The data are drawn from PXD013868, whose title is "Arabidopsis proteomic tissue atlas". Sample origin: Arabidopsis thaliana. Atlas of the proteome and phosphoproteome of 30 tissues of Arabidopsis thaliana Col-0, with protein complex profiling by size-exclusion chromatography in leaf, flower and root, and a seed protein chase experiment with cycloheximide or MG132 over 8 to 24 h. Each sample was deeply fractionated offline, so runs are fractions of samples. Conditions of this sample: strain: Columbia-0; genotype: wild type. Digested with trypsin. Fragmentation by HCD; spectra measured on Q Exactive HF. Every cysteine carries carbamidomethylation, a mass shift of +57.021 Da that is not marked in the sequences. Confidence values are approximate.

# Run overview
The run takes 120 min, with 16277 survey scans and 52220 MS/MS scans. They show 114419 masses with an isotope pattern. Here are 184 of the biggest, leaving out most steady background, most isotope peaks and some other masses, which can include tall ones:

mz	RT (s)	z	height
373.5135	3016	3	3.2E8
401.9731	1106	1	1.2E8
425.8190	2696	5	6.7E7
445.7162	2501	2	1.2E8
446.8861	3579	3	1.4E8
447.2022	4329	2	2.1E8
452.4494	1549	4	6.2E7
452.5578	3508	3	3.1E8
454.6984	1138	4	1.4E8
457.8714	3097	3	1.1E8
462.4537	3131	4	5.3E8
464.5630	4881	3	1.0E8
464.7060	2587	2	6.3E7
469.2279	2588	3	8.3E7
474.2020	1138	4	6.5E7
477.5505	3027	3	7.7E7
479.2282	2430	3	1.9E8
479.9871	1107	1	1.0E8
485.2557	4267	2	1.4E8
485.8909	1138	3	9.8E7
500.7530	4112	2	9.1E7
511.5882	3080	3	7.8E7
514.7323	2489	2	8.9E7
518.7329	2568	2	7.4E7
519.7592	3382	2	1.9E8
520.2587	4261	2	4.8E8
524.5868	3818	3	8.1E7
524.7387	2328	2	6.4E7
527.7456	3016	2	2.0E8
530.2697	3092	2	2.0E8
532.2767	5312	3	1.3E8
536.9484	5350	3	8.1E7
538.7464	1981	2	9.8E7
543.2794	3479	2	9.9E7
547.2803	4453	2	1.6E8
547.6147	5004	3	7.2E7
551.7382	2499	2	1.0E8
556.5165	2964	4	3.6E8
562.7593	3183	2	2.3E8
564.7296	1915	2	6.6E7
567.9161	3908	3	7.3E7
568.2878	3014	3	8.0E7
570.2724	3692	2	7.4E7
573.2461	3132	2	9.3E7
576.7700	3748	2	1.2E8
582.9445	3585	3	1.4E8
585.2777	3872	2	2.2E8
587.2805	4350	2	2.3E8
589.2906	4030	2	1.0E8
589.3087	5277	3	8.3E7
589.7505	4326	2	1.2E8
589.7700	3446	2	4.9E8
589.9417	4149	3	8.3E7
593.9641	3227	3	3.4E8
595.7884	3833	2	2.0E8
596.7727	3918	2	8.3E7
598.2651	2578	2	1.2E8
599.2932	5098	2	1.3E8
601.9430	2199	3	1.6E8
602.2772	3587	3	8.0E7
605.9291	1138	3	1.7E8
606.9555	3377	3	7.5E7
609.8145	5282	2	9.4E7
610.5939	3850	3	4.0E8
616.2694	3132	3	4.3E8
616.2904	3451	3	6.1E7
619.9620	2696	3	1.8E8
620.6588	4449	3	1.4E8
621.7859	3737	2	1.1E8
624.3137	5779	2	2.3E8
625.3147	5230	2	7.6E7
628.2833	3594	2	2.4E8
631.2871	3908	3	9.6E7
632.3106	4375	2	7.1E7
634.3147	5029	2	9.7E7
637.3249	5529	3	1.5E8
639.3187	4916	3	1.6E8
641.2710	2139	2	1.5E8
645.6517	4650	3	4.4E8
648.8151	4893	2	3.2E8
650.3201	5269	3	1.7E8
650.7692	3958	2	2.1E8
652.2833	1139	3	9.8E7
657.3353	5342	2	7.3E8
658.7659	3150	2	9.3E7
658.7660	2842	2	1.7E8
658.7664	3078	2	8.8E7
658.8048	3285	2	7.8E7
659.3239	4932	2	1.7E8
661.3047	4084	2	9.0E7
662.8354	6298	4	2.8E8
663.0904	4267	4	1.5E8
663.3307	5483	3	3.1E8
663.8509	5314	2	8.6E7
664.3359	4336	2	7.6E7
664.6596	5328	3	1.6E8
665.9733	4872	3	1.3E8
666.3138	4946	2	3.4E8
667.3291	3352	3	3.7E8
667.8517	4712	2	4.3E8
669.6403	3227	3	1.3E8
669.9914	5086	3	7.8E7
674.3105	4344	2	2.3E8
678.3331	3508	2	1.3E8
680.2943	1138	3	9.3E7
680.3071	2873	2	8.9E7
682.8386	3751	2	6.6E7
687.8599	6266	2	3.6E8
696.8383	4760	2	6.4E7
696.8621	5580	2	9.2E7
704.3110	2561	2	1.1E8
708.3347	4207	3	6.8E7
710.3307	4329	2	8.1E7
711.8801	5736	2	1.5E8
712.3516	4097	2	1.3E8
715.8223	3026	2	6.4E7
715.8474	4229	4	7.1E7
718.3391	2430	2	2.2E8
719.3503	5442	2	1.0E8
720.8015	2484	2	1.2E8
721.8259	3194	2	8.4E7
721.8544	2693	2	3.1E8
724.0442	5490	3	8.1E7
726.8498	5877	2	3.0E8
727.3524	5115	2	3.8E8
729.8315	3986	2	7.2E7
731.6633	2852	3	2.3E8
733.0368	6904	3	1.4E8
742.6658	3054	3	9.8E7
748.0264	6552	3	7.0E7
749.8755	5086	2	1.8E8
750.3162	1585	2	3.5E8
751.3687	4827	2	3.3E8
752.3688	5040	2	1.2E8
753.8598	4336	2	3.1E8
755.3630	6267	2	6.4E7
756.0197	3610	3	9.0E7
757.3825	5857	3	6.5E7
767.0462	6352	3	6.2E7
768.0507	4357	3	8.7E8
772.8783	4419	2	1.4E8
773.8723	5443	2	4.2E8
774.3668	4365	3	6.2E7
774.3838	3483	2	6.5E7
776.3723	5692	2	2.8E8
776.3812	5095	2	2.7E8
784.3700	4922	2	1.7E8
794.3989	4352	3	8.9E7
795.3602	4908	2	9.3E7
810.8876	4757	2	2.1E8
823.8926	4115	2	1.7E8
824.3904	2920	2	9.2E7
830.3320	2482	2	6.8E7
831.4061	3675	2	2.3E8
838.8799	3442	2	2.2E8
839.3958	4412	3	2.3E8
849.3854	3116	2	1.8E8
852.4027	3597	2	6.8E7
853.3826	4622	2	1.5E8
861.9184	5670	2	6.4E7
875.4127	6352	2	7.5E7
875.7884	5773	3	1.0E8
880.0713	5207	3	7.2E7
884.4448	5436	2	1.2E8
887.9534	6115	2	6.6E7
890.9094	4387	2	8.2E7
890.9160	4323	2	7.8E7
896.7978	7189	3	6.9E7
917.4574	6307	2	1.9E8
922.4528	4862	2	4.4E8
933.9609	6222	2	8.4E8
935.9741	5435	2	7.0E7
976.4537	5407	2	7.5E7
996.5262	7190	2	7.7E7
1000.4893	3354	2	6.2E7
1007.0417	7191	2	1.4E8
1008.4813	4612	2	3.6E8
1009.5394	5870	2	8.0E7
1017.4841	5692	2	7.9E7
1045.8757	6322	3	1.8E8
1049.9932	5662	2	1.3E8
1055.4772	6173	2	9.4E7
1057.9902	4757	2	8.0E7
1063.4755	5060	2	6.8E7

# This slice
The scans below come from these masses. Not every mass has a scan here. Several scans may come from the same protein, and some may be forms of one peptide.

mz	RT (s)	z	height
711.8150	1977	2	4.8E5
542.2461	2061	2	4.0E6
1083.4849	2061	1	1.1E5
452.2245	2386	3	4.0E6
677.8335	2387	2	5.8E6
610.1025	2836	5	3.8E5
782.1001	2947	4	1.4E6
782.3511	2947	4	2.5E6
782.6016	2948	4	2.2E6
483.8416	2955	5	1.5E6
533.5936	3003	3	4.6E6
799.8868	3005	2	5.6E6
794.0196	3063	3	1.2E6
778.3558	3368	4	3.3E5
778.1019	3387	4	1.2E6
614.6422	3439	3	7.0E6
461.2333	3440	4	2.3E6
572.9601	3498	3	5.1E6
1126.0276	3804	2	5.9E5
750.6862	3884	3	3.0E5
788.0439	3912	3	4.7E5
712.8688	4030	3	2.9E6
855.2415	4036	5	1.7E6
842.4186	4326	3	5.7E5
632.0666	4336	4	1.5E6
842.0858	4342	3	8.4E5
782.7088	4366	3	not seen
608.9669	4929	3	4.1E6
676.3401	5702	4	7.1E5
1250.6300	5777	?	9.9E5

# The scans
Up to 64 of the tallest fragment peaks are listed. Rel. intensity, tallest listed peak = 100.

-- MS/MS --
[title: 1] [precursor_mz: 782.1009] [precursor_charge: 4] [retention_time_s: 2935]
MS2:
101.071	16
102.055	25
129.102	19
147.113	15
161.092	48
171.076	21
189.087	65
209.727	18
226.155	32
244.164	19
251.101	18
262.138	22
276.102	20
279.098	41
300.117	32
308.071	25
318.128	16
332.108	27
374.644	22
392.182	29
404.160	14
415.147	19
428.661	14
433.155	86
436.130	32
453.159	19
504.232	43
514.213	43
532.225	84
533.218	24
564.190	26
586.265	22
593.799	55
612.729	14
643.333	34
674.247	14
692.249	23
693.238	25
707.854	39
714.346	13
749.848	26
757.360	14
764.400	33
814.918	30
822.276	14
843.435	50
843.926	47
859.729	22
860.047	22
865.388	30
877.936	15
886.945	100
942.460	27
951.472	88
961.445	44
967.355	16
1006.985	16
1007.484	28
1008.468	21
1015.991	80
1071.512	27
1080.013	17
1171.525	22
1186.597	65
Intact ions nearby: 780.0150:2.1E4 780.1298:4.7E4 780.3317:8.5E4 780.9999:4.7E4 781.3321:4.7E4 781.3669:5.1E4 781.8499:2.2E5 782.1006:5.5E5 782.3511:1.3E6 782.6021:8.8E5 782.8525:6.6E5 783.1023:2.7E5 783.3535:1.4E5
Leading candidate: TSEDVCM(ox)QQEESGTLEVPKPEESKEDK (prob. 99%)
Protein: Similarity to heat shock protein (Q9FND5)
Fragment ions:
- y(16)^2+, 886.95
- y(17)^2+, 951.47
- b(4), 433.16
- b(5), 532.23
- y(18)^2+, 1015.99
- b(2), 189.09
- y(10), 1186.60
- y(10)^2+, 593.80
- y(15)^2+, 843.44
- a(2), 161.09
- y(8), 961.45
- a(5), 504.23
- b(5)-H2O, 514.21
- y(12)^2+, 707.85
- y(11)^2+, 643.33
- y(13)^2+, 764.40
- internal CM(ox)Q, 436.13
- b(3)-H2O, 300.12
- internal PK, 226.16
- y(14)^2+, 814.92
- y(22)^3+, 865.39
- y(18)-NH3^2+, 1007.48
- internal SED, 332.11
- y(17)-H2O^2+, 942.46
- internal CM(ox)QQ, 564.19
- internal CM(ox), 308.07
- Imm-E, 102.06
- b(6), 692.25
- y(2), 262.14
- b(2)-H2O, 171.08
- internal M(ox)Q, 276.10
- b(4)-H2O, 415.15
- y(1)-H2O, 129.10
- y(19)^2+, 1080.01
- y(18)-H2O^2+, 1006.99
- b(3), 318.13
- b(8), 967.36
- Imm-Q, 101.07
- y(1), 147.11
- y(16)-H2O^2+, 877.94
- internal M(ox)QQ, 404.16
- b(6)-H2O, 674.25

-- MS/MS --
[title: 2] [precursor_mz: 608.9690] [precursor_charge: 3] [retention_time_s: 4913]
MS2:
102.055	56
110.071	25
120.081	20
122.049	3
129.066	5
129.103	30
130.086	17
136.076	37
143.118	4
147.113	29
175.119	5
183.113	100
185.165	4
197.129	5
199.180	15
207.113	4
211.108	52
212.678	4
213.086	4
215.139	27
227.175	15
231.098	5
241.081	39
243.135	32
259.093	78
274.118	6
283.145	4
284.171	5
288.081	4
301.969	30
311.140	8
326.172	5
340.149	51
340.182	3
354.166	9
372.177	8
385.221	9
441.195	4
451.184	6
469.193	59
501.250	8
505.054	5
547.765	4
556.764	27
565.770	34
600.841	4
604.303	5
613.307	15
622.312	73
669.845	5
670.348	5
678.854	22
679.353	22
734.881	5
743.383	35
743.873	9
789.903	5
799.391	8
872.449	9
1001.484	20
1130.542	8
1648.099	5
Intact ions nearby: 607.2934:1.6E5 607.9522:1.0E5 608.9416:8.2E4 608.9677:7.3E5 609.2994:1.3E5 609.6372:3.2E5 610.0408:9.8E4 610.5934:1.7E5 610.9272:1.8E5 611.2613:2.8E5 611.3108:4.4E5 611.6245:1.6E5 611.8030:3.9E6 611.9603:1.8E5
Leading candidate: (pyro)-QVEEILEEETKETHK (prob. 99%)
Protein: Similarity to heat shock protein (Q9FND5)
Fragment ions:
- a(2), 183.11
- internal EE, 259.09
- y(10)^2+, 622.31
- b(4), 469.19
- Imm-E, 102.06
- b(2), 211.11
- b(3), 340.15
- internal EE-H2O, 241.08
- y(12)^2+, 743.38
- y(9)^2+, 565.77
- internal EI, 243.14
- y(1)-H2O, 129.10
- y(1), 147.11
- internal EI-CO, 215.14
- y(9)-H2O^2+, 556.76
- Imm-H, 110.07
- y(11)^2+ isotope, 679.35
- y(11)^2+, 678.85
- y(8), 1001.48
- y(1)-NH3, 130.09
- y(10)-H2O^2+, 613.31
- internal IL-CO, 199.18
- internal IL, 227.18
- y(3), 385.22
- y(7), 872.45
- internal EEI-H2O, 354.17
- internal EEI, 372.18
- y(8)^2+, 501.25
- y(13)-NH3^2+, 799.39
- y(9), 1130.54
- b(4)-H2O, 451.18
- y(11)-NH3^2+, 670.35
- y(11)-H2O^2+, 669.85
- y(2), 284.17
- internal ET, 231.10
- a(4), 441.20
- internal ET-H2O, 213.09

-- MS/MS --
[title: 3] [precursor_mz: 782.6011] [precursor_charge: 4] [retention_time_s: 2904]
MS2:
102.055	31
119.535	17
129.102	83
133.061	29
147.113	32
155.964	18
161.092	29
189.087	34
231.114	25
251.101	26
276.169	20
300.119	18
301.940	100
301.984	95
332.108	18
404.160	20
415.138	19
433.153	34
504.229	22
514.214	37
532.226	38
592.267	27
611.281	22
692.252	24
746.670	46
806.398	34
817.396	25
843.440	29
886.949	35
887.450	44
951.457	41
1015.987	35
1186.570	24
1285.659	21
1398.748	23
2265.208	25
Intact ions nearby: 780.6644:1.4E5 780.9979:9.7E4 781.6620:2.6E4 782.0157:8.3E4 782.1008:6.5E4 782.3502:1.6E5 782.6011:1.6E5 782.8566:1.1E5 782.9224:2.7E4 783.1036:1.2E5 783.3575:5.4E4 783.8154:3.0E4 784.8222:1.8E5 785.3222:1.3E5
Leading candidate: TSEDVCM(ox)QQEESGTLEVPKPEESKEDK picked at isotope +2 (prob. 85%)
Protein: Similarity to heat shock protein (Q9FND5)
Fragment ions:
- y(1)-H2O, 129.10
- y(16)^2+ isotope, 887.45
- y(17)^2+, 951.46
- b(5), 532.23
- b(5)-H2O, 514.21
- y(16)^2+, 886.95
- y(18)^2+, 1015.99
- y(14)-NH3^2+, 806.40
- b(2), 189.09
- b(4), 433.15
- y(1), 147.11
- Imm-E, 102.06
- y(15)^2+, 843.44
- a(2), 161.09
- b(6), 692.25
- a(5), 504.23
- y(11), 1285.66
- internal M(ox)QQ, 404.16
- b(4)-H2O, 415.14
- b(3)-H2O, 300.12
- internal SED, 332.11

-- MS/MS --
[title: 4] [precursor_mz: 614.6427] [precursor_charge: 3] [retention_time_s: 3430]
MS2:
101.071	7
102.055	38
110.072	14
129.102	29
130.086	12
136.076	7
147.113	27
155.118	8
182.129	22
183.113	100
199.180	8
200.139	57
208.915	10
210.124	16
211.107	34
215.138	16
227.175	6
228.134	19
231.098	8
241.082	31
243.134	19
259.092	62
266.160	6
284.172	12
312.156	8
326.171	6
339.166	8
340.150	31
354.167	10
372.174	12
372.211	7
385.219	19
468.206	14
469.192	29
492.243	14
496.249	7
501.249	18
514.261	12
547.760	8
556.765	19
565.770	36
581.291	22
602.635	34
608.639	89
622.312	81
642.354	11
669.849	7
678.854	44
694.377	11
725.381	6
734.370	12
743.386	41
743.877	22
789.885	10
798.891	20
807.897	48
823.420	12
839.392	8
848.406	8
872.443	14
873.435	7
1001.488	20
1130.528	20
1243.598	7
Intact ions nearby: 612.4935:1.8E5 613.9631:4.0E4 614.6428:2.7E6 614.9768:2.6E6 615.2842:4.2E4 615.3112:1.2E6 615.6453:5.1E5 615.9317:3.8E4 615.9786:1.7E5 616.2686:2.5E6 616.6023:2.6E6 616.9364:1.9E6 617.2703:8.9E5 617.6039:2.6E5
Compared with scan 2, this peptide measures about 17.02 Da heavier. Recurring here: scan 2's y(3), y(7), y(8), y(8)^2+, y(9), y(9)^2+, y(10)^2+ and y(11)^2+. Shifted by that mass: scan 2's b(2) to 228.13.
Leading candidate: QVEEILEEETKETHK (prob. 99%)
Protein: Similarity to heat shock protein (Q9FND5)
Fragment ions:
- parent-H2O^3+, 608.64
- y(10)^2+, 622.31
- internal EE, 259.09
- a(2), 200.14
- y(13)^2+, 807.90
- y(11)^2+, 678.85
- Imm-E, 102.06
- y(9)^2+, 565.77
- b(2)-NH3, 211.11
- b(3)-NH3, 340.15
- internal EE-H2O, 241.08
- b(4)-NH3, 469.19
- y(1)-H2O, 129.10
- y(1), 147.11
- b(5)-H2O, 581.29
- y(13)-H2O^2+, 798.89
- y(8), 1001.49
- y(9), 1130.53
- y(3), 385.22
- internal EI, 243.13
- y(9)-H2O^2+, 556.77
- b(2), 228.13
- y(8)^2+, 501.25
- b(2)-H2O, 210.12
- internal EI-CO, 215.14
- Imm-H, 110.07
- b(4)-H2O, 468.21
- y(7), 872.44
- y(8)-H2O^2+, 492.24
- y(2), 284.17
- y(1)-NH3, 130.09
- y(4), 514.26
- internal EEI, 372.17
- y(12)-H2O^2+, 734.37
- b(7)-H2O, 823.42
- y(5), 642.35
- b(6)-H2O, 694.38
- internal EEI-H2O, 354.17
- b(3)-H2O, 339.17
- internal ET, 231.10
- b(14)^2+, 848.41
- internal IL-CO, 199.18
- a(1), 101.07
- y(11)-H2O^2+, 669.85
- y(4)-H2O, 496.25
- internal IL, 227.18
- y(2)-H2O, 266.16

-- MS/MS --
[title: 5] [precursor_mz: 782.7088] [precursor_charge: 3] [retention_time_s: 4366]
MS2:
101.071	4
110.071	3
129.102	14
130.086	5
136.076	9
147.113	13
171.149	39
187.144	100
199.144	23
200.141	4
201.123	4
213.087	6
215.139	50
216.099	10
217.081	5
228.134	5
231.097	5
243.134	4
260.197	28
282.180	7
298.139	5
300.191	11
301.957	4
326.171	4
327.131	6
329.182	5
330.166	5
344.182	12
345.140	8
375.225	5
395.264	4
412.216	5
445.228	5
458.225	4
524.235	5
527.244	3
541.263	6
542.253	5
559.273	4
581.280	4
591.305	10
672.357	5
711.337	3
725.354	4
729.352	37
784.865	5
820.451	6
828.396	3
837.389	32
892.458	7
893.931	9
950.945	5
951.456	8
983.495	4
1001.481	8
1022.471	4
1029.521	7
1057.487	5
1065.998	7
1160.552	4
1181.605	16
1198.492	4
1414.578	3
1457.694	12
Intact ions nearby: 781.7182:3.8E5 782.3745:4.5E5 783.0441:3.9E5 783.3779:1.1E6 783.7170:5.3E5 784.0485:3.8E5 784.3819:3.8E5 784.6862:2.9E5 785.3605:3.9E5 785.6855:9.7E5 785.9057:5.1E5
Leading candidate: TLETNISEPEAMHSETSLDLK picked at isotope +1 (prob. 99%)
Protein: Similarity to heat shock protein (Q9FND5)
Fragment ions:
- a(2), 187.14
- b(2), 215.14
- y(13)^2+, 729.35
- y(15)^2+, 837.39
- y(2), 260.20
- y(1)-H2O, 129.10
- y(1), 147.11
- y(13), 1457.69
- b(3), 344.18
- internal TN, 216.10
- y(16)^2+, 893.93
- internal ETN, 345.14
- y(18)^2+, 1001.48
- y(8), 892.46
- y(19)^2+, 1066.00
- y(9), 1029.52
- internal ETN-H2O, 327.13
- b(5)-H2O, 541.26
- internal ET-H2O, 213.09
- internal ISE, 330.17
- y(17)^2+, 950.95
- b(6), 672.36
- internal TNI, 329.18
- internal NI, 228.13
- y(3), 375.23
- internal SE, 217.08
- b(4), 445.23
- internal PEA, 298.14
- y(19)-NH3^2+, 1057.49
- y(1)-NH3, 130.09
- y(14)-H2O^2+, 784.87
- internal ET, 231.10
- internal LE, 243.13
- b(5), 559.27
- internal IS, 201.12
- internal LETN, 458.23
- y(10), 1160.55
- internal NI-CO, 200.14
- b(3)-H2O, 326.17
- Imm-H, 110.07

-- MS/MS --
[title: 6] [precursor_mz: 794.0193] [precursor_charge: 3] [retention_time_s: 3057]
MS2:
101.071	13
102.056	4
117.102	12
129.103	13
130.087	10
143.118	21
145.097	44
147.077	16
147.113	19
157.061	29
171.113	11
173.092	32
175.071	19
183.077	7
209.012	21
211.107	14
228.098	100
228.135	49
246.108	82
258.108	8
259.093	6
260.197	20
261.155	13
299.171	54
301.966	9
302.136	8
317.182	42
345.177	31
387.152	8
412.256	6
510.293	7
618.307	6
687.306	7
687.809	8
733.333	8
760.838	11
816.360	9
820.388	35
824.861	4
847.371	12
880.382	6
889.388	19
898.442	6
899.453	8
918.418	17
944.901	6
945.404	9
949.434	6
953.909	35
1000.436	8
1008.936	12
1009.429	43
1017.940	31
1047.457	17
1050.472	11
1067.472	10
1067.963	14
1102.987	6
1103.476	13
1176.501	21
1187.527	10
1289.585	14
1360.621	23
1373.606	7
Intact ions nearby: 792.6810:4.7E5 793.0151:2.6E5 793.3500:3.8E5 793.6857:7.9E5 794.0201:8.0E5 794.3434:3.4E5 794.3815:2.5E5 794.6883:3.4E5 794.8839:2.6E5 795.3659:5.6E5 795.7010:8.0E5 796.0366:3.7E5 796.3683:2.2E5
Leading candidate: SSAVQEEQFGEHTEPCSSEIK picked at isotope +1 (prob. 99%)
Protein: Similarity to heat shock protein (Q9FND5)
Fragment ions:
- b(3)-H2O, 228.10
- b(3), 246.11
- internal AVQ, 299.17
- internal VQ, 228.14
- y(17)-NH3^2+, 1009.43
- a(4), 317.18
- y(7), 820.39
- y(16)^2+, 953.91
- b(4), 345.18
- y(17)^2+, 1017.94
- b(2)-H2O, 157.06
- internal AV-CO, 143.12
- y(2), 260.20
- y(1), 147.11
- b(2), 175.07
- y(15)^2+, 889.39
- a(2), 147.08
- Imm-Q, 101.07
- y(1)-H2O, 129.10
- y(17)-H2O^2+, 1008.94
- internal AV, 171.11
- y(13)^2+, 760.84
- y(9), 1050.47
- y(1)-NH3, 130.09
- y(10), 1187.53
- y(18)^2+, 1067.47
- y(14)-NH3^2+, 816.36
- y(16)-NH3^2+, 945.40
- y(12)^2+ isotope, 687.81
- internal QE, 258.11
- internal QEE, 387.15
- y(12), 1373.61
- y(12)^2+, 687.31
- y(19)^2+, 1102.99
- internal EE, 259.09
- y(15)-H2O^2+, 880.38
- y(16)-H2O^2+, 944.90
- y(8), 949.43
- Imm-E, 102.06
- y(14)^2+, 824.86

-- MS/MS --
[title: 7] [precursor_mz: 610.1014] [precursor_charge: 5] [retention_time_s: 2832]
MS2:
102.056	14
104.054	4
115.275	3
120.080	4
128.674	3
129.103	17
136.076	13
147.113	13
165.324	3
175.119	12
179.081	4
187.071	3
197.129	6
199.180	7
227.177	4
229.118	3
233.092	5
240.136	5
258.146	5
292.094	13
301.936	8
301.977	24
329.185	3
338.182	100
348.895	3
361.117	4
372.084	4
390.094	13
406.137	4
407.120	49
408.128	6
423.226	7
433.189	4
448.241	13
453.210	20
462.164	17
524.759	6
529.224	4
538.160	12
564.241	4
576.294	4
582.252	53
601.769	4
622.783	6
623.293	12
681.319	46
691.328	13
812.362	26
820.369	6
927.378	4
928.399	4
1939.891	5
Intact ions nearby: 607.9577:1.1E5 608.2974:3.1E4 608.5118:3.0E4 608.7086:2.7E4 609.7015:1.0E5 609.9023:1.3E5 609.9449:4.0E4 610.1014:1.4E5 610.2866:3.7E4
Leading candidate: KEEDTTGKPEEVSVEKPVIEEDQTEAK picked at isotope +2 (prob. 90%)
Protein: Similarity to heat shock protein (Q9FND5)
Fragment ions:
- y(1)-H2O, 129.10
- Imm-E, 102.06
- y(1), 147.11
- y(4), 448.24
- y(6), 691.33
- b(11)^2+, 622.78
- y(7), 820.37
- b(2)-H2O, 240.14
- b(2), 258.15
- y(5), 576.29
- y(3)-H2O, 329.19

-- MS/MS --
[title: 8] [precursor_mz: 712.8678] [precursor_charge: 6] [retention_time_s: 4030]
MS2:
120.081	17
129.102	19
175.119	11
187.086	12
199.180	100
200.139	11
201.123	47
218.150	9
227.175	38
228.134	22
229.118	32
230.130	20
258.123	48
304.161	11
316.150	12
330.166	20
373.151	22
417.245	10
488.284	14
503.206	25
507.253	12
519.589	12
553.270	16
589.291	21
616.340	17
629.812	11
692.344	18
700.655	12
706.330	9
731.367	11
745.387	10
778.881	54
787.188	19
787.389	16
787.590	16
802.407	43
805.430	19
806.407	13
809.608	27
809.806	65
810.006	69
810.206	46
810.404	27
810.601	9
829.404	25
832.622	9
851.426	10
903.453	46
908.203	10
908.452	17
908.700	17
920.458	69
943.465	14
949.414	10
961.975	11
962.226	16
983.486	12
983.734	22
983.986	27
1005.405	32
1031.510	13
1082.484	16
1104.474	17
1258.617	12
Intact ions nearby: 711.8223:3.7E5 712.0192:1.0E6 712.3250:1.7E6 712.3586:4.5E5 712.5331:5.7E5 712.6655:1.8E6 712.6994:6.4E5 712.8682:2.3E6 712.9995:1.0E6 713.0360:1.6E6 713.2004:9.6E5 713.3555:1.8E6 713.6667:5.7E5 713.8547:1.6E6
Leading candidate: IILSDVTLENKKEEDTTGKPEEVSVEKPVIEEDQTEAK picked at isotope +2 (prob. 40%); or IILSDVTLEN(deam)KKEEDTTGKPEEVSVEKPVIEEDQTEAK picked at isotope +1 (prob. 15%)
A deamidated peptide is hard to tell from a heavier isotope of the unmodified one.
Protein: Similarity to heat shock protein (Q9FND5), if the peptide is right
Fragment ions under the best match:
- a(2), 199.18
- y(2)-NH3, 201.12
- b(2), 227.18
- y(3)-NH3, 330.17
- y(1)-H2O, 129.10
- y(11), 1258.62
- y(11)^2+, 629.81
- y(2)-H2O, 200.14
- y(8), 949.41
- y(15)^2+, 851.43
- y(2), 218.15

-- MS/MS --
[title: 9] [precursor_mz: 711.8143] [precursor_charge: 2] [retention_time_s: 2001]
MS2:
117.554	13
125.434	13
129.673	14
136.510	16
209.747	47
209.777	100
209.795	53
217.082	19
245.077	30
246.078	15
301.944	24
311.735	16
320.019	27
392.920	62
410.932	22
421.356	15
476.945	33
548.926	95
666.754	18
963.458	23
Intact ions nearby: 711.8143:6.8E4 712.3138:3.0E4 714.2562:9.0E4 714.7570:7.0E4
Leading candidate: DESQGSEESVEVK (prob. 60%)
Protein: Similarity to heat shock protein (Q9FND5), if the peptide is right
Fragment ions:
- b(2), 245.08
- y(9), 963.46
- a(2), 217.08

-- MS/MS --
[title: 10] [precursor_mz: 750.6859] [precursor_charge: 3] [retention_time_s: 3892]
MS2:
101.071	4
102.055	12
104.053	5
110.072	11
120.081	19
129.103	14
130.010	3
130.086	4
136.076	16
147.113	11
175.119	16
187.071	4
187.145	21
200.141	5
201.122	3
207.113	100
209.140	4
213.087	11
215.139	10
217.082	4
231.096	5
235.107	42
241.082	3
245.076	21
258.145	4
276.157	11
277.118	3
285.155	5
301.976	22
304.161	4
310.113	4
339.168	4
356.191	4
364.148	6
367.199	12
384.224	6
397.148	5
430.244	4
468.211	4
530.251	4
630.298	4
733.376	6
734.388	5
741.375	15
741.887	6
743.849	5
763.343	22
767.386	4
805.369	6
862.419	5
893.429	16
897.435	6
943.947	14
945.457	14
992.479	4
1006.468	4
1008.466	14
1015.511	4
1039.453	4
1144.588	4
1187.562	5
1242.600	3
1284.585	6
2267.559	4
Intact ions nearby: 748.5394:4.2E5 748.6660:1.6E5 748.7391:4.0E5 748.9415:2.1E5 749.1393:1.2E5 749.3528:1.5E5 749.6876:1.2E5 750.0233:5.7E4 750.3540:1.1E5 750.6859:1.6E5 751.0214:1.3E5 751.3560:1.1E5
Leading candidate: SFETGEIVEAHSSLPSSSEEK (prob. 90%)
Protein: Similarity to heat shock protein (Q9FND5)
Fragment ions:
- a(2), 207.11
- b(2), 235.11
- y(7), 763.34
- Imm-F, 120.08
- y(17)^2+, 893.43
- y(1)-H2O, 129.10
- y(9)-H2O, 945.46
- y(18)^2+, 943.95
- y(19)^2+, 1008.47
- Imm-E, 102.06
- internal ET-H2O, 213.09
- y(2), 276.16
- y(1), 147.11
- Imm-H, 110.07
- b(3), 364.15
- y(14)^2+, 743.85
- internal ET, 231.10
- y(11), 1187.56
- y(1)-NH3, 130.09
- internal GE, 187.07
- y(2)-H2O, 258.15
- internal SE, 217.08
- internal SL, 201.12
- internal FE, 277.12

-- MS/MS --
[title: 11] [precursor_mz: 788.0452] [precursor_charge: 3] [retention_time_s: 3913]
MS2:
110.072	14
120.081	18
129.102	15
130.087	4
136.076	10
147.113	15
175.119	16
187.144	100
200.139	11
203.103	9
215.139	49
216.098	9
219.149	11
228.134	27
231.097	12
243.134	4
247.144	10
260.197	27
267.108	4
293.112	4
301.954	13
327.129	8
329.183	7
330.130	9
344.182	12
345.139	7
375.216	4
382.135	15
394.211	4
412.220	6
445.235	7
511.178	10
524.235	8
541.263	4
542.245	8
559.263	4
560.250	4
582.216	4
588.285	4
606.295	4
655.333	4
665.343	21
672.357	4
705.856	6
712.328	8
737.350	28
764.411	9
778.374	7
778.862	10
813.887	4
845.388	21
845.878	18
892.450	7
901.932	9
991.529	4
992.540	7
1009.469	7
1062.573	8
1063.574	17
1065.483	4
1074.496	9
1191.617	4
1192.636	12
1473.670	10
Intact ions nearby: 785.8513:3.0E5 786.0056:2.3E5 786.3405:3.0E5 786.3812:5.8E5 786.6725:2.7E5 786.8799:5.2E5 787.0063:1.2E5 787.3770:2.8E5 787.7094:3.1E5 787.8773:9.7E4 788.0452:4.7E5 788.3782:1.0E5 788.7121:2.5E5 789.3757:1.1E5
Leading candidate: TLETNISEPEAM(ox)HSETSLDLK picked at isotope +1 (prob. 98%)
Protein: Similarity to heat shock protein (Q9FND5)
Fragment ions:
- a(2), 187.14
- b(2), 215.14
- y(13)^2+, 737.35
- y(2), 260.20
- internal NI, 228.13
- y(15)^2+, 845.39
- y(1), 147.11
- y(1)-H2O, 129.10
- Imm-H, 110.07
- b(3), 344.18
- internal ET, 231.10
- internal NI-CO, 200.14
- b(14)^2+, 778.86
- y(13), 1473.67
- y(16)^2+, 901.93
- internal TN, 216.10
- internal ET-CO, 203.10
- b(5)-NH3, 542.25
- internal ETN-H2O, 327.13
- internal ETN, 345.14
- internal TNI, 329.18
- y(8), 892.45
- y(18)^2+, 1009.47
- b(4), 445.24
- y(1)-NH3, 130.09
- b(6)-NH3, 655.33
- internal LE, 243.13
- b(6), 672.36
- y(19)-NH3^2+, 1065.48
- b(5)-H2O, 541.26
- b(5), 559.26
- y(7)-H2O^2+, 394.21

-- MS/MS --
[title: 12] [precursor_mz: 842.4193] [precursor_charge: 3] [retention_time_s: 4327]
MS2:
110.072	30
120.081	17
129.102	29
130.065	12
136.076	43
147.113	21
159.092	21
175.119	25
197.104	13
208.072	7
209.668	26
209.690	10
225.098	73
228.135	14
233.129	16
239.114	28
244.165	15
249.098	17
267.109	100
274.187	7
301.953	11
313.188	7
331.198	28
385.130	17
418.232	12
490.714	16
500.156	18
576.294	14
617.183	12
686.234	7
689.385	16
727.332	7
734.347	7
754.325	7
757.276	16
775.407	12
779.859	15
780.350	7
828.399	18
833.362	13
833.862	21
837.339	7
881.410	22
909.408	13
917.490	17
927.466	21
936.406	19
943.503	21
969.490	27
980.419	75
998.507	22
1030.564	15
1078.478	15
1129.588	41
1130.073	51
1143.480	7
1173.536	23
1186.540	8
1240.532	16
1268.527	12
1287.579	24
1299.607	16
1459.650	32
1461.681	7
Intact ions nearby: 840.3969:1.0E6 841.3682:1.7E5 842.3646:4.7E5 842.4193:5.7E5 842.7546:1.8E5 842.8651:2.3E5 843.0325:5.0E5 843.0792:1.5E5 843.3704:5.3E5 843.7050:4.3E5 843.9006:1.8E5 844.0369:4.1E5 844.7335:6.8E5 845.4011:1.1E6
Leading candidate: HEPTNEEVKSDEVIEVLSASPSK picked at isotope +1 (prob. 90%)
Protein: Similarity to heat shock protein (Q9FND5)
Fragment ions:
- b(2), 267.11
- y(21)^2+, 1129.59
- Imm-H, 110.07
- y(1)-H2O, 129.10
- a(2), 239.11
- y(3), 331.20
- y(1), 147.11
- b(8), 936.41
- y(9), 917.49
- b(2)-H2O, 249.10
- y(7), 689.39
- y(6), 576.29
- y(4), 418.23
- b(7), 837.34
- y(3)-H2O, 313.19

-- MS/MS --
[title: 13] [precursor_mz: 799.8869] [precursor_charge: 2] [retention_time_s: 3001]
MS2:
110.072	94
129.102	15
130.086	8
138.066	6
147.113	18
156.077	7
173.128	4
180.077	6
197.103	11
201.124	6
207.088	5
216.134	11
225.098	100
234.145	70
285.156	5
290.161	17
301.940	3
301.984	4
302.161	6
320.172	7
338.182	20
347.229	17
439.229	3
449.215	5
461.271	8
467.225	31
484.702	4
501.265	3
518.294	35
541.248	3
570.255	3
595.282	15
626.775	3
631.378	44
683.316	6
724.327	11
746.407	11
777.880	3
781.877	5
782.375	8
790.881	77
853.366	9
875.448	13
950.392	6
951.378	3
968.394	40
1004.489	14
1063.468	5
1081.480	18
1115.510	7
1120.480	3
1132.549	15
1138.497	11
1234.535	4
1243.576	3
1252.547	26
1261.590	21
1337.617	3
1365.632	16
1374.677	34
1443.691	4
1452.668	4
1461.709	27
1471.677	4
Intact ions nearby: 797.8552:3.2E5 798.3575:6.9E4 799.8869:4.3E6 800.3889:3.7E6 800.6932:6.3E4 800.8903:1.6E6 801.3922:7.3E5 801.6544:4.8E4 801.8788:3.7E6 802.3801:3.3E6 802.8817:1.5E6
Leading candidate: HSLEQEEDIGNISK (prob. 99%)
Protein: Similarity to heat shock protein (Q9FND5)
Fragment ions:
- b(2), 225.10
- Imm-H, 110.07
- parent-H2O^2+, 790.88
- y(2), 234.15
- y(6), 631.38
- b(8), 968.39
- y(5), 518.29
- y(12), 1374.68
- b(4), 467.23
- y(13), 1461.71
- b(11), 1252.55
- y(11), 1261.59
- b(3), 338.18
- y(1), 147.11
- b(9), 1081.48
- y(3), 347.23
- b(12), 1365.63
- b(5), 595.28
- y(1)-H2O, 129.10
- y(10), 1132.55
- y(9), 1004.49
- y(8), 875.45
- b(10), 1138.50
- y(7), 746.41
- y(2)-H2O, 216.13
- b(6), 724.33
- a(2), 197.10
- b(7), 853.37
- y(1)-NH3, 130.09
- y(4), 461.27
- b(3)-H2O, 320.17
- b(8)-H2O, 950.39
- b(12)^2+, 683.32
- internal SL, 201.12
- b(4)-H2O, 449.22
- b(2)-H2O, 207.09
- internal IGN, 285.16
- b(9)-H2O, 1063.47
- internal SL-CO, 173.13
- b(8)^2+, 484.70
- b(13), 1452.67
- b(11)-H2O, 1234.54
- y(13)-H2O, 1443.69
- y(5)-NH3, 501.27
- a(4), 439.23
- y(11)-H2O, 1243.58
- b(8)-NH3, 951.38
- b(11)^2+, 626.78
- b(9)^2+, 541.25

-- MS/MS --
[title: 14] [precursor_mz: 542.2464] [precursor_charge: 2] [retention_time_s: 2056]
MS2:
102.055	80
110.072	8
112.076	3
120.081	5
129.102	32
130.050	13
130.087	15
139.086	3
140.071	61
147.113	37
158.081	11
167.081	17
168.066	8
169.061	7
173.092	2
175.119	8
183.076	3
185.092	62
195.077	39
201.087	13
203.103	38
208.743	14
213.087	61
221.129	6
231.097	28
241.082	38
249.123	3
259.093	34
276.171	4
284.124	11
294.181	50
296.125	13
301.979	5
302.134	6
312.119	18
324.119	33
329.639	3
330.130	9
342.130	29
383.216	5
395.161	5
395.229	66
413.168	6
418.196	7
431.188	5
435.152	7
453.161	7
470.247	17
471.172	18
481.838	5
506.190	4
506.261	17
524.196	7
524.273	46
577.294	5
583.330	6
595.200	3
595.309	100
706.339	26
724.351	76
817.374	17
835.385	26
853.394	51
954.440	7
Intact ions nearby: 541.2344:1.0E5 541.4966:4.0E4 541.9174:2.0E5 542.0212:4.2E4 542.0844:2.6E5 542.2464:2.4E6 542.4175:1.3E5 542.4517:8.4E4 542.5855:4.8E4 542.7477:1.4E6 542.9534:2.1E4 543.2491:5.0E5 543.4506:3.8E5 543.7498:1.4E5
Leading candidate: ETEEAETFK (prob. 99%)
Protein: Similarity to heat shock protein (Q9FND5)
Fragment ions:
- y(5), 595.31
- a(1), 102.06
- y(6), 724.35
- y(3), 395.23
- b(2)-H2O, 213.09
- y(7), 853.39
- y(2), 294.18
- y(4), 524.27
- internal EE-H2O, 241.08
- a(2), 203.10
- y(1), 147.11
- internal EE, 259.09
- y(1)-H2O, 129.10
- b(3)-H2O, 342.13
- b(2), 231.10
- y(7)-H2O, 835.39
- y(6)-H2O, 706.34
- internal EEA-H2O, 312.12
- b(4)-H2O, 471.17
- y(4)-H2O, 506.26
- y(1)-NH3, 130.09
- internal EA, 201.09
- internal AET-H2O, 284.12
- internal EEA, 330.13
- y(7)-H2O^2+, 418.20
- y(8), 954.44
- internal TF-CO, 221.13
- internal AET, 302.13
- Imm-F, 120.08
- y(5)-H2O, 577.29
- y(2)-H2O, 276.17
- internal TF, 249.12
- internal EA-H2O, 183.08
- internal EA-CO, 173.09

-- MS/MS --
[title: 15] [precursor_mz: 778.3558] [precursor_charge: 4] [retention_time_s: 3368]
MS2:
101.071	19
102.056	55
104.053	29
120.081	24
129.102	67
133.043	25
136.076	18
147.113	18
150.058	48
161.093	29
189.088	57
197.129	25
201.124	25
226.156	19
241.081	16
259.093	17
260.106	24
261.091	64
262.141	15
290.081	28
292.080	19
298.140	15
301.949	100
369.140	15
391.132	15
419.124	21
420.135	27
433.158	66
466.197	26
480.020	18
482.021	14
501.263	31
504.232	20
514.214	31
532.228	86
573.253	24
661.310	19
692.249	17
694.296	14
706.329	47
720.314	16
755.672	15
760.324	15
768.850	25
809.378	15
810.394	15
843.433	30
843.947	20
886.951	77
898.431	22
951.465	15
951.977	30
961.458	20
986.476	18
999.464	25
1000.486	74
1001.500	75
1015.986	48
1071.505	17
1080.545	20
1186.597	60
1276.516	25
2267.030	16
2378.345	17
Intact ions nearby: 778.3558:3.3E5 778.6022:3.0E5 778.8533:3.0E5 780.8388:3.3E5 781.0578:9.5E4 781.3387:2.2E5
Leading candidate: TSEDVCMQQEESGTLEVPKPEESKEDK picked at isotope +1 (prob. 90%)
Protein: Similarity to heat shock protein (Q9FND5)
Fragment ions:
- b(5), 532.23
- y(16)^2+, 886.95
- y(1)-H2O, 129.10
- b(4), 433.16
- y(10), 1186.60
- b(2), 189.09
- Imm-E, 102.06
- y(18)^2+, 1015.99
- b(5)-H2O, 514.21
- y(4)-H2O, 501.26
- y(15)^2+, 843.43
- a(2), 161.09
- Imm-M, 104.05
- internal CMQ, 420.14
- Imm-C(cam), 133.04
- y(8), 961.46
- a(5), 504.23
- Imm-Q, 101.07
- y(1), 147.11
- b(6), 692.25
- y(19)-NH3^2+, 1071.51
- y(2), 262.14
- y(17)^2+, 951.47

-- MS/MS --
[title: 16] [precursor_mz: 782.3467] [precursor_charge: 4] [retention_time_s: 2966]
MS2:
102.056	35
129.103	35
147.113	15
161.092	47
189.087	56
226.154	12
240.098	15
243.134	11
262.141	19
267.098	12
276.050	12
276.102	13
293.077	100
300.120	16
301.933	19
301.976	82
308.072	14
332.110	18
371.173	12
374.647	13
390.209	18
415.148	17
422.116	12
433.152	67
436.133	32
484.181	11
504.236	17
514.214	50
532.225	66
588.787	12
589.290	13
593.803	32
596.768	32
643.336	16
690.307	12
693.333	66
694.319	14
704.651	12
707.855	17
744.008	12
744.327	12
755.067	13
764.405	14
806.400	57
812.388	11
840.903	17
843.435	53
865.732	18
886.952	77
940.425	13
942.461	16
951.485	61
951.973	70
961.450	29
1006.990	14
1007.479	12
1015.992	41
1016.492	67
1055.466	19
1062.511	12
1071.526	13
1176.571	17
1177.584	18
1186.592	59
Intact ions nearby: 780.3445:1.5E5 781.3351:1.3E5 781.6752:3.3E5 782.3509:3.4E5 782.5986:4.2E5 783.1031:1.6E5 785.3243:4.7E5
Leading candidate: TSEDVCM(ox)QQEESGTLEVPKPEESKEDK picked at isotope +1 (prob. 50%); or TSEDVCM(ox)QQ(deam)EESGTLEVPKPEESKEDK (prob. 20%); or TSEDVCM(ox)Q(deam)QEESGTLEVPKPEESKEDK (prob. 20%)
Protein: Similarity to heat shock protein (Q9FND5)
Fragment ions under the best match:
- y(16)^2+, 886.95
- y(18)^2+ isotope, 1016.49
- b(4), 433.15
- b(5), 532.23
- y(10), 1186.59
- b(2), 189.09
- y(15)^2+, 843.44
- b(5)-H2O, 514.21
- a(2), 161.09
- y(18)^2+, 1015.99
- y(1)-H2O, 129.10
- Imm-E, 102.06
- y(10)^2+, 593.80
- internal CM(ox)Q, 436.13
- y(8), 961.45
- y(2), 262.14
- internal SED, 332.11
- b(4)-H2O, 415.15
- y(12)^2+, 707.86
- y(17)-H2O^2+, 942.46
- b(3)-H2O, 300.12
- y(11)^2+, 643.34
- y(1), 147.11
- y(18)-H2O^2+, 1006.99
- internal CM(ox), 308.07
- y(13)^2+, 764.41
- y(5)-NH3, 589.29
- y(9)-H2O, 1071.53
- internal M(ox)Q, 276.10
- internal PK, 226.15
- y(18)-NH3^2+, 1007.48
- internal LE, 243.13

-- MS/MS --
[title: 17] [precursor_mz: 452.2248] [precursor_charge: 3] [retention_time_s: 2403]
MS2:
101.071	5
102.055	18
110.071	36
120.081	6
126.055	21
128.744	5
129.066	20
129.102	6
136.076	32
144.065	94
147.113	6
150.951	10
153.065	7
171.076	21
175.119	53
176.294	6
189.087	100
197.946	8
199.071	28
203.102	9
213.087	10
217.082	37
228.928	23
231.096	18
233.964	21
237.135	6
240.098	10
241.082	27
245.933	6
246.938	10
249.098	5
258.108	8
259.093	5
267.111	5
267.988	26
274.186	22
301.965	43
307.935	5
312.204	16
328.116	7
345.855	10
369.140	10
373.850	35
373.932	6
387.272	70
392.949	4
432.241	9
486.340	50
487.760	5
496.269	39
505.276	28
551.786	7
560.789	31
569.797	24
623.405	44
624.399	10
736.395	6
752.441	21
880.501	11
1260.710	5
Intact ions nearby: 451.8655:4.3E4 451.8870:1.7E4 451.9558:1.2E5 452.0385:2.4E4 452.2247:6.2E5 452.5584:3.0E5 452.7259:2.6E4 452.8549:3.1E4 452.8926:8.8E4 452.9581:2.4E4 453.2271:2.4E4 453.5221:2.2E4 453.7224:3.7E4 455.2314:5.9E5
Leading candidate: DTEEQEHVLVR (prob. 99%)
Protein: Similarity to heat shock protein (Q9FND5)
Fragment ions:
- a(2), 189.09
- y(3), 387.27
- y(1), 175.12
- y(4), 486.34
- y(5), 623.41
- y(8)-H2O^2+, 496.27
- b(2), 217.08
- Imm-H, 110.07
- y(9)-H2O^2+, 560.79
- y(8)^2+, 505.28
- b(2)-H2O, 199.07
- internal EE-H2O, 241.08
- y(9)^2+, 569.80
- y(2), 274.19
- y(6), 752.44
- internal TE, 231.10
- Imm-E, 102.06
- y(5)^2+, 312.20
- y(7), 880.50
- internal TE-H2O, 213.09
- internal EQ-H2O, 240.10
- internal TE-CO, 203.10
- y(7)-NH3^2+, 432.24
- internal EQ, 258.11
- b(3)-H2O, 328.12
- internal HV, 237.14
- internal EH, 267.11
- internal EH-H2O, 249.10
- internal EE, 259.09
- Imm-Q, 101.07

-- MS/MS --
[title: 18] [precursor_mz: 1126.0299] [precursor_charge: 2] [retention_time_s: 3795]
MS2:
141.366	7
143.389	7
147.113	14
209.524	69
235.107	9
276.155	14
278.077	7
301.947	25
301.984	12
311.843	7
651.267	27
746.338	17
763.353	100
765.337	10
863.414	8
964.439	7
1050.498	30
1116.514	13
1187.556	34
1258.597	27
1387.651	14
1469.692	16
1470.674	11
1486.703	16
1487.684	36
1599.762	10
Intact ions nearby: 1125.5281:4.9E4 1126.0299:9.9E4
Leading candidate: SFETGEIVEAHSSLPSSSEEK picked at isotope +1 (prob. 99%)
Protein: Similarity to heat shock protein (Q9FND5)
Fragment ions:
- y(7), 763.35
- b(14), 1487.68
- y(11), 1187.56
- y(10), 1050.50
- b(6), 651.27
- y(12), 1258.60
- b(7)-H2O, 746.34
- y(14), 1486.70
- b(14)-H2O, 1469.69
- y(2), 276.16
- y(1), 147.11
- y(13), 1387.65
- parent-H2O^2+, 1116.51
- y(15), 1599.76
- b(2), 235.11
- b(8), 863.41

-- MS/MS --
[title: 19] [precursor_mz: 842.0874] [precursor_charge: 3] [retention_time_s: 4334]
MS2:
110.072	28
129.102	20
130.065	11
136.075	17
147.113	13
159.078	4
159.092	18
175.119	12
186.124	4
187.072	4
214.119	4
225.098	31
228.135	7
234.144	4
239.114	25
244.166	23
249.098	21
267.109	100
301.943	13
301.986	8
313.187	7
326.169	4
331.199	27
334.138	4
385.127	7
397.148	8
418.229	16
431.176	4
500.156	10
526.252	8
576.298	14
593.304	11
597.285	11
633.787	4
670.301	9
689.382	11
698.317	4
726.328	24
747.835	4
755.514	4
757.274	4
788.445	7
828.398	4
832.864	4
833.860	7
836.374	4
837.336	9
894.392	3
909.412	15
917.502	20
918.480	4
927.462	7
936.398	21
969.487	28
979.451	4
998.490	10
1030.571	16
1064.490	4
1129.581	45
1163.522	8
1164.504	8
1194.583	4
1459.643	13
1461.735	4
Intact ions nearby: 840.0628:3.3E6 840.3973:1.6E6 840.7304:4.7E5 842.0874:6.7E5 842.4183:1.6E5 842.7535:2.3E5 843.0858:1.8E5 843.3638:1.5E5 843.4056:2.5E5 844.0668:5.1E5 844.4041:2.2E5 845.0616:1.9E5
Leading candidate: HEPTNEEVKSDEVIEVLSASPSK (prob. 99%)
Protein: Similarity to heat shock protein (Q9FND5)
Fragment ions:
- b(2), 267.11
- y(21)^2+, 1129.58
- Imm-H, 110.07
- y(3), 331.20
- a(2), 239.11
- b(8), 936.40
- b(2)-H2O, 249.10
- y(9), 917.50
- y(1)-H2O, 129.10
- y(4), 418.23
- y(10), 1030.57
- y(6), 576.30
- y(1), 147.11
- y(7), 689.38
- internal PTNEEV, 670.30
- b(7), 837.34
- y(3)-H2O, 313.19
- y(8), 788.45
- b(9), 1064.49
- b(11)^2+, 633.79
- b(12)^2+, 698.32
- y(2), 234.14
- b(13)^2+, 747.84
- internal SA, 159.08
- internal SDEV, 431.18

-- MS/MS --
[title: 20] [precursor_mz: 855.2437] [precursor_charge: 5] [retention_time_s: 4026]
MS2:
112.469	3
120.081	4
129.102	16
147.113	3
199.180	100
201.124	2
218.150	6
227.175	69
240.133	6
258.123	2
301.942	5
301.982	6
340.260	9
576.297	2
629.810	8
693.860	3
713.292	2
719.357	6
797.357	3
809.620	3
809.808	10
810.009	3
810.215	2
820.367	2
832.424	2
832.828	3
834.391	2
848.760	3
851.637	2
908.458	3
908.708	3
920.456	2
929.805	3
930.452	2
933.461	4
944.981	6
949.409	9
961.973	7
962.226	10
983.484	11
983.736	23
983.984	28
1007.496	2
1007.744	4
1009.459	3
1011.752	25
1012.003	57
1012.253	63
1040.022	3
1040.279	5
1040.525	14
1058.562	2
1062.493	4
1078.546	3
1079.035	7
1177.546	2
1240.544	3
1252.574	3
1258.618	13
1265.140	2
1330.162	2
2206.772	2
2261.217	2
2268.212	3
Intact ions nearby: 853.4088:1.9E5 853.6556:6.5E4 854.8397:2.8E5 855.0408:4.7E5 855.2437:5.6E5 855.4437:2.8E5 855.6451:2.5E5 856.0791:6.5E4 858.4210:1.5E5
Leading candidate: IILSDVTLENKKEEDTTGKPEEVSVEKPVIEEDQTEAK picked at isotope +2 (prob. 80%); or IILSDVTLEN(deam)KKEEDTTGKPEEVSVEKPVIEEDQTEAK picked at isotope +1 (prob. 5%)
A deamidated peptide is hard to tell from a heavier isotope of the unmodified one.
Protein: Similarity to heat shock protein (Q9FND5)
Fragment ions under the best match:
- a(2), 199.18
- b(2), 227.18
- y(1)-H2O, 129.10
- y(11), 1258.62
- b(3), 340.26
- y(8), 949.41
- y(11)^2+, 629.81
- y(2), 218.15
- y(19)^3+, 719.36
- y(9), 1062.49
- y(1), 147.11
- y(12)^2+, 693.86
- y(7), 820.37
- y(5), 576.30
- y(2)-NH3, 201.12

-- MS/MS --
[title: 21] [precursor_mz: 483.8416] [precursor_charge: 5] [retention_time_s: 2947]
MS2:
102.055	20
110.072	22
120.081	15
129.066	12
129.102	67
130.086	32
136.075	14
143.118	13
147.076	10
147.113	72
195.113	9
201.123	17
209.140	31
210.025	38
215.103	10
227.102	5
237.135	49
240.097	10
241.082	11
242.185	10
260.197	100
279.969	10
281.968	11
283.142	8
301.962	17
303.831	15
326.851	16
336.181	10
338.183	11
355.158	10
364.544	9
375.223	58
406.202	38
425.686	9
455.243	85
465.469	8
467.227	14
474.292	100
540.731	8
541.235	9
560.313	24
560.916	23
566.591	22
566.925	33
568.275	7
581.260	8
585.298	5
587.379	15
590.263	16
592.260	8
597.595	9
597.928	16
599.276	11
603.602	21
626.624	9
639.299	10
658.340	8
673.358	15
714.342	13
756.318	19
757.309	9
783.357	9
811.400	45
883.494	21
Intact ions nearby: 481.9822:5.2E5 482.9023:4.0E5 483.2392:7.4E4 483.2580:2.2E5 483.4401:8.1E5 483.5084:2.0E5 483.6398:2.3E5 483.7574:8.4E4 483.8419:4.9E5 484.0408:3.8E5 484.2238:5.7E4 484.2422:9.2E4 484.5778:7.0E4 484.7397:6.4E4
Leading candidate: EQKDETHETVKEEDQIVDIK picked at isotope +2 (prob. 90%)
Protein: Similarity to heat shock protein (Q9FND5)
Fragment ions:
- y(4), 474.29
- y(2), 260.20
- y(1), 147.11
- y(1)-H2O, 129.10
- y(3), 375.22
- b(14)^3+, 566.93
- y(1)-NH3, 130.09
- Imm-H, 110.07
- a(1), 102.06
- b(10)-H2O^2+, 590.26
- y(5), 587.38
- internal HETV, 467.23
- b(2)-NH3, 241.08
- b(10)^2+, 599.28
- y(2)-H2O, 242.19
- b(2)-H2O, 240.10
- b(13)-H2O^2+, 783.36
- b(7)-H2O^2+, 425.69
- b(9)-H2O^2+ isotope, 541.24
- b(9)-H2O^2+, 540.73

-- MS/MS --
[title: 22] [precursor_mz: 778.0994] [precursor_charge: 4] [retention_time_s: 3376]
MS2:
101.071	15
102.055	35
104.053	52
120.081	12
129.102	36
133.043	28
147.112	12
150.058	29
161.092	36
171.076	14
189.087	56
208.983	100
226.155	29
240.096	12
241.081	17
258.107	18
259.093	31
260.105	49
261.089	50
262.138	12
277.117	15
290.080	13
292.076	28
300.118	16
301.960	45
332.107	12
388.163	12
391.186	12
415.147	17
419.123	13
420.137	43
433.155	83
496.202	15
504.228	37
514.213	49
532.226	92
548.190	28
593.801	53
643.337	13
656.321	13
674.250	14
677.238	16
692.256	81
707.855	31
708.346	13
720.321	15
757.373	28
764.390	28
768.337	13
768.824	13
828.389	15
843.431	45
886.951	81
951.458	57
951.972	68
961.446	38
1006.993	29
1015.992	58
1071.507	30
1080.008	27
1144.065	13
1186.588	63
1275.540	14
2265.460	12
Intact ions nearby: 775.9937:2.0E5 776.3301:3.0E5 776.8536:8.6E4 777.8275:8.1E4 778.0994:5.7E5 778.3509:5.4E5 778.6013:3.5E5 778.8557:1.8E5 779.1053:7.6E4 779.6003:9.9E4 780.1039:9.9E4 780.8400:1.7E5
Compared with scan 1, the neutral mass is about 16.01 Da lighter. Recurring here: scan 1's y(11)^2+, y(12)^2+, y(13)^2+, y(15)^2+, y(16)^2+, y(17)^2+, y(18)^2+ and y(19)^2+.
Leading candidate: TSEDVCMQQEESGTLEVPKPEESKEDK (prob. 99%)
Protein: Similarity to heat shock protein (Q9FND5)
Fragment ions:
- b(5), 532.23
- b(4), 433.16
- b(6), 692.26
- y(16)^2+, 886.95
- y(10), 1186.59
- y(18)^2+, 1015.99
- y(17)^2+, 951.46
- b(2), 189.09
- y(10)^2+, 593.80
- Imm-M, 104.05
- internal VC, 260.11
- b(5)-H2O, 514.21
- y(15)^2+, 843.43
- internal CMQ, 420.14
- y(8), 961.45
- a(5), 504.23
- y(1)-H2O, 129.10
- a(2), 161.09
- Imm-E, 102.06
- y(12)^2+, 707.86
- internal EE, 259.09
- y(19)-NH3^2+, 1071.51
- y(18)-H2O^2+, 1006.99
- internal PK, 226.16
- Imm-C(cam), 133.04
- y(13)^2+, 764.39
- internal CM, 292.08
- y(19)^2+, 1080.01
- internal QE, 258.11
- b(4)-H2O, 415.15
- internal EE-H2O, 241.08
- b(3)-H2O, 300.12
- Imm-Q, 101.07
- b(2)-H2O, 171.08
- b(6)-H2O, 674.25
- y(20)^2+, 1144.07
- y(11)^2+, 643.34
- internal SED, 332.11
- internal QE-H2O, 240.10
- y(1), 147.11
- y(3), 391.19
- internal MQQ, 388.16
- y(2), 262.14

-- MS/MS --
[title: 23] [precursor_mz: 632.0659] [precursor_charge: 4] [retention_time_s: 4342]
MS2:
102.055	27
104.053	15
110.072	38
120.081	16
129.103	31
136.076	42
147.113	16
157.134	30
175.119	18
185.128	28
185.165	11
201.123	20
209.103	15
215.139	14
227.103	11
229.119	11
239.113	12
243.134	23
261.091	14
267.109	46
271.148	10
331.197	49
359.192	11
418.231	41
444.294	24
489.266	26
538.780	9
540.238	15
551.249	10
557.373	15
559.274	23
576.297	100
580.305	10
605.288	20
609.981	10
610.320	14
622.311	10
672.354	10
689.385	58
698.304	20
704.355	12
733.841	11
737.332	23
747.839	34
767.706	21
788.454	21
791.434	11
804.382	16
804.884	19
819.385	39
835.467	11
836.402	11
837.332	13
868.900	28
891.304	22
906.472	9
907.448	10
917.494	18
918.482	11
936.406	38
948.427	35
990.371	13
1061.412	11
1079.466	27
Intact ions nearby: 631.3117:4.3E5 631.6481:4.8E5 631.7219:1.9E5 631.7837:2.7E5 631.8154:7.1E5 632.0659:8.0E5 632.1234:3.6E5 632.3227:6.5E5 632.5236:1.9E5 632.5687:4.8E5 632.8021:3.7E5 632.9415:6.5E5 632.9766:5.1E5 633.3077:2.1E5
Leading candidate: HEPTNEEVKSDEVIEVLSASPSK picked at isotope +1 (prob. 99%)
Protein: Similarity to heat shock protein (Q9FND5)
Fragment ions:
- y(6), 576.30
- y(7), 689.39
- y(3), 331.20
- b(2), 267.11
- y(4), 418.23
- b(8), 936.41
- Imm-H, 110.07
- b(13)^2+, 747.84
- y(1)-H2O, 129.10
- b(15)^2+, 868.90
- Imm-E, 102.06
- y(5), 489.27
- internal IE, 243.13
- y(6)-NH3, 559.27
- y(8), 788.45
- internal LS, 201.12
- b(12)^2+, 698.30
- b(14)^2+ isotope, 804.88
- y(9), 917.49
- y(1), 147.11
- b(14)^2+, 804.38
- internal IE-CO, 215.14
- b(7), 837.33
- a(2), 239.11
- internal EP, 227.10
- internal EV, 229.12
- internal LSAS, 359.19
- y(7)-NH3, 672.35

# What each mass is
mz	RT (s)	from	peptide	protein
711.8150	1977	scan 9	DESQGSEESVEVK (uncertain)	Similarity to heat shock protein (Q9FND5), if the peptide is right
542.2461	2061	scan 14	ETEEAETFK	Similarity to heat shock protein (Q9FND5)
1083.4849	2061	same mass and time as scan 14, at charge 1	ETEEAETFK	Similarity to heat shock protein (Q9FND5)
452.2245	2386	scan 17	DTEEQEHVLVR	Similarity to heat shock protein (Q9FND5)
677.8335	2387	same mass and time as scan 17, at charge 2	DTEEQEHVLVR	Similarity to heat shock protein (Q9FND5)
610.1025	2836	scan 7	KEEDTTGKPEEVSVEKPVIEEDQTEAK picked at isotope +2	Similarity to heat shock protein (Q9FND5)
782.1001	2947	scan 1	TSEDVCM(ox)QQEESGTLEVPKPEESKEDK	Similarity to heat shock protein (Q9FND5)
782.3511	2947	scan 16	TSEDVCM(ox)QQEESGTLEVPKPEESKEDK picked at isotope +1 (modification uncertain)	Similarity to heat shock protein (Q9FND5)
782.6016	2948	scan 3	TSEDVCM(ox)QQEESGTLEVPKPEESKEDK picked at isotope +2	Similarity to heat shock protein (Q9FND5)
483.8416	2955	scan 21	EQKDETHETVKEEDQIVDIK picked at isotope +2	Similarity to heat shock protein (Q9FND5)
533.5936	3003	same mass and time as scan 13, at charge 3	HSLEQEEDIGNISK	Similarity to heat shock protein (Q9FND5)
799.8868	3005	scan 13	HSLEQEEDIGNISK	Similarity to heat shock protein (Q9FND5)
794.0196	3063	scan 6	SSAVQEEQFGEHTEPCSSEIK picked at isotope +1	Similarity to heat shock protein (Q9FND5)
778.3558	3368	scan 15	TSEDVCMQQEESGTLEVPKPEESKEDK picked at isotope +1	Similarity to heat shock protein (Q9FND5)
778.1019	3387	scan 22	TSEDVCMQQEESGTLEVPKPEESKEDK	Similarity to heat shock protein (Q9FND5)
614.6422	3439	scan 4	QVEEILEEETKETHK	Similarity to heat shock protein (Q9FND5)
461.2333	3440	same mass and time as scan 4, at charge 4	QVEEILEEETKETHK	Similarity to heat shock protein (Q9FND5)
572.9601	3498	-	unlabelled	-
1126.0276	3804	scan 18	SFETGEIVEAHSSLPSSSEEK picked at isotope +1	Similarity to heat shock protein (Q9FND5)
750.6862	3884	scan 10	SFETGEIVEAHSSLPSSSEEK	Similarity to heat shock protein (Q9FND5)
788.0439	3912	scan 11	TLETNISEPEAM(ox)HSETSLDLK picked at isotope +1	Similarity to heat shock protein (Q9FND5)
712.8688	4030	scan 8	IILSDVTLENKKEEDTTGKPEEVSVEKPVIEEDQTEAK picked at isotope +2 (only a guess)	Similarity to heat shock protein (Q9FND5), if the peptide is right
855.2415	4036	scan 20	IILSDVTLENKKEEDTTGKPEEVSVEKPVIEEDQTEAK picked at isotope +2 (uncertain)	Similarity to heat shock protein (Q9FND5)
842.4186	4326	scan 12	HEPTNEEVKSDEVIEVLSASPSK picked at isotope +1	Similarity to heat shock protein (Q9FND5)
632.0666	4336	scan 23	HEPTNEEVKSDEVIEVLSASPSK picked at isotope +1	Similarity to heat shock protein (Q9FND5)
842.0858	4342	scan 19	HEPTNEEVKSDEVIEVLSASPSK	Similarity to heat shock protein (Q9FND5)
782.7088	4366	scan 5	TLETNISEPEAMHSETSLDLK picked at isotope +1	Similarity to heat shock protein (Q9FND5)
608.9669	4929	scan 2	(pyro)-QVEEILEEETKETHK	Similarity to heat shock protein (Q9FND5)
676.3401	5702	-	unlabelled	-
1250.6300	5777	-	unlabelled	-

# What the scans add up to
- Scans 1, 2, 3, 4, 5, 6, 7, 10, 11, 12, 13, 14, 15, 16, 17, 18, 19, 20, 21, 22 and 23: 12 peptides of Similarity to heat shock protein (Q9FND5). These scans cover residues 123-174, 378-388, 688-696, 706-726, 1004-1026, 1364-1384, 1657-1677, 1785-1811, 2085-2099 and 2382-2401 of its 2910 residues. Scans 8 and 9 may belong here too.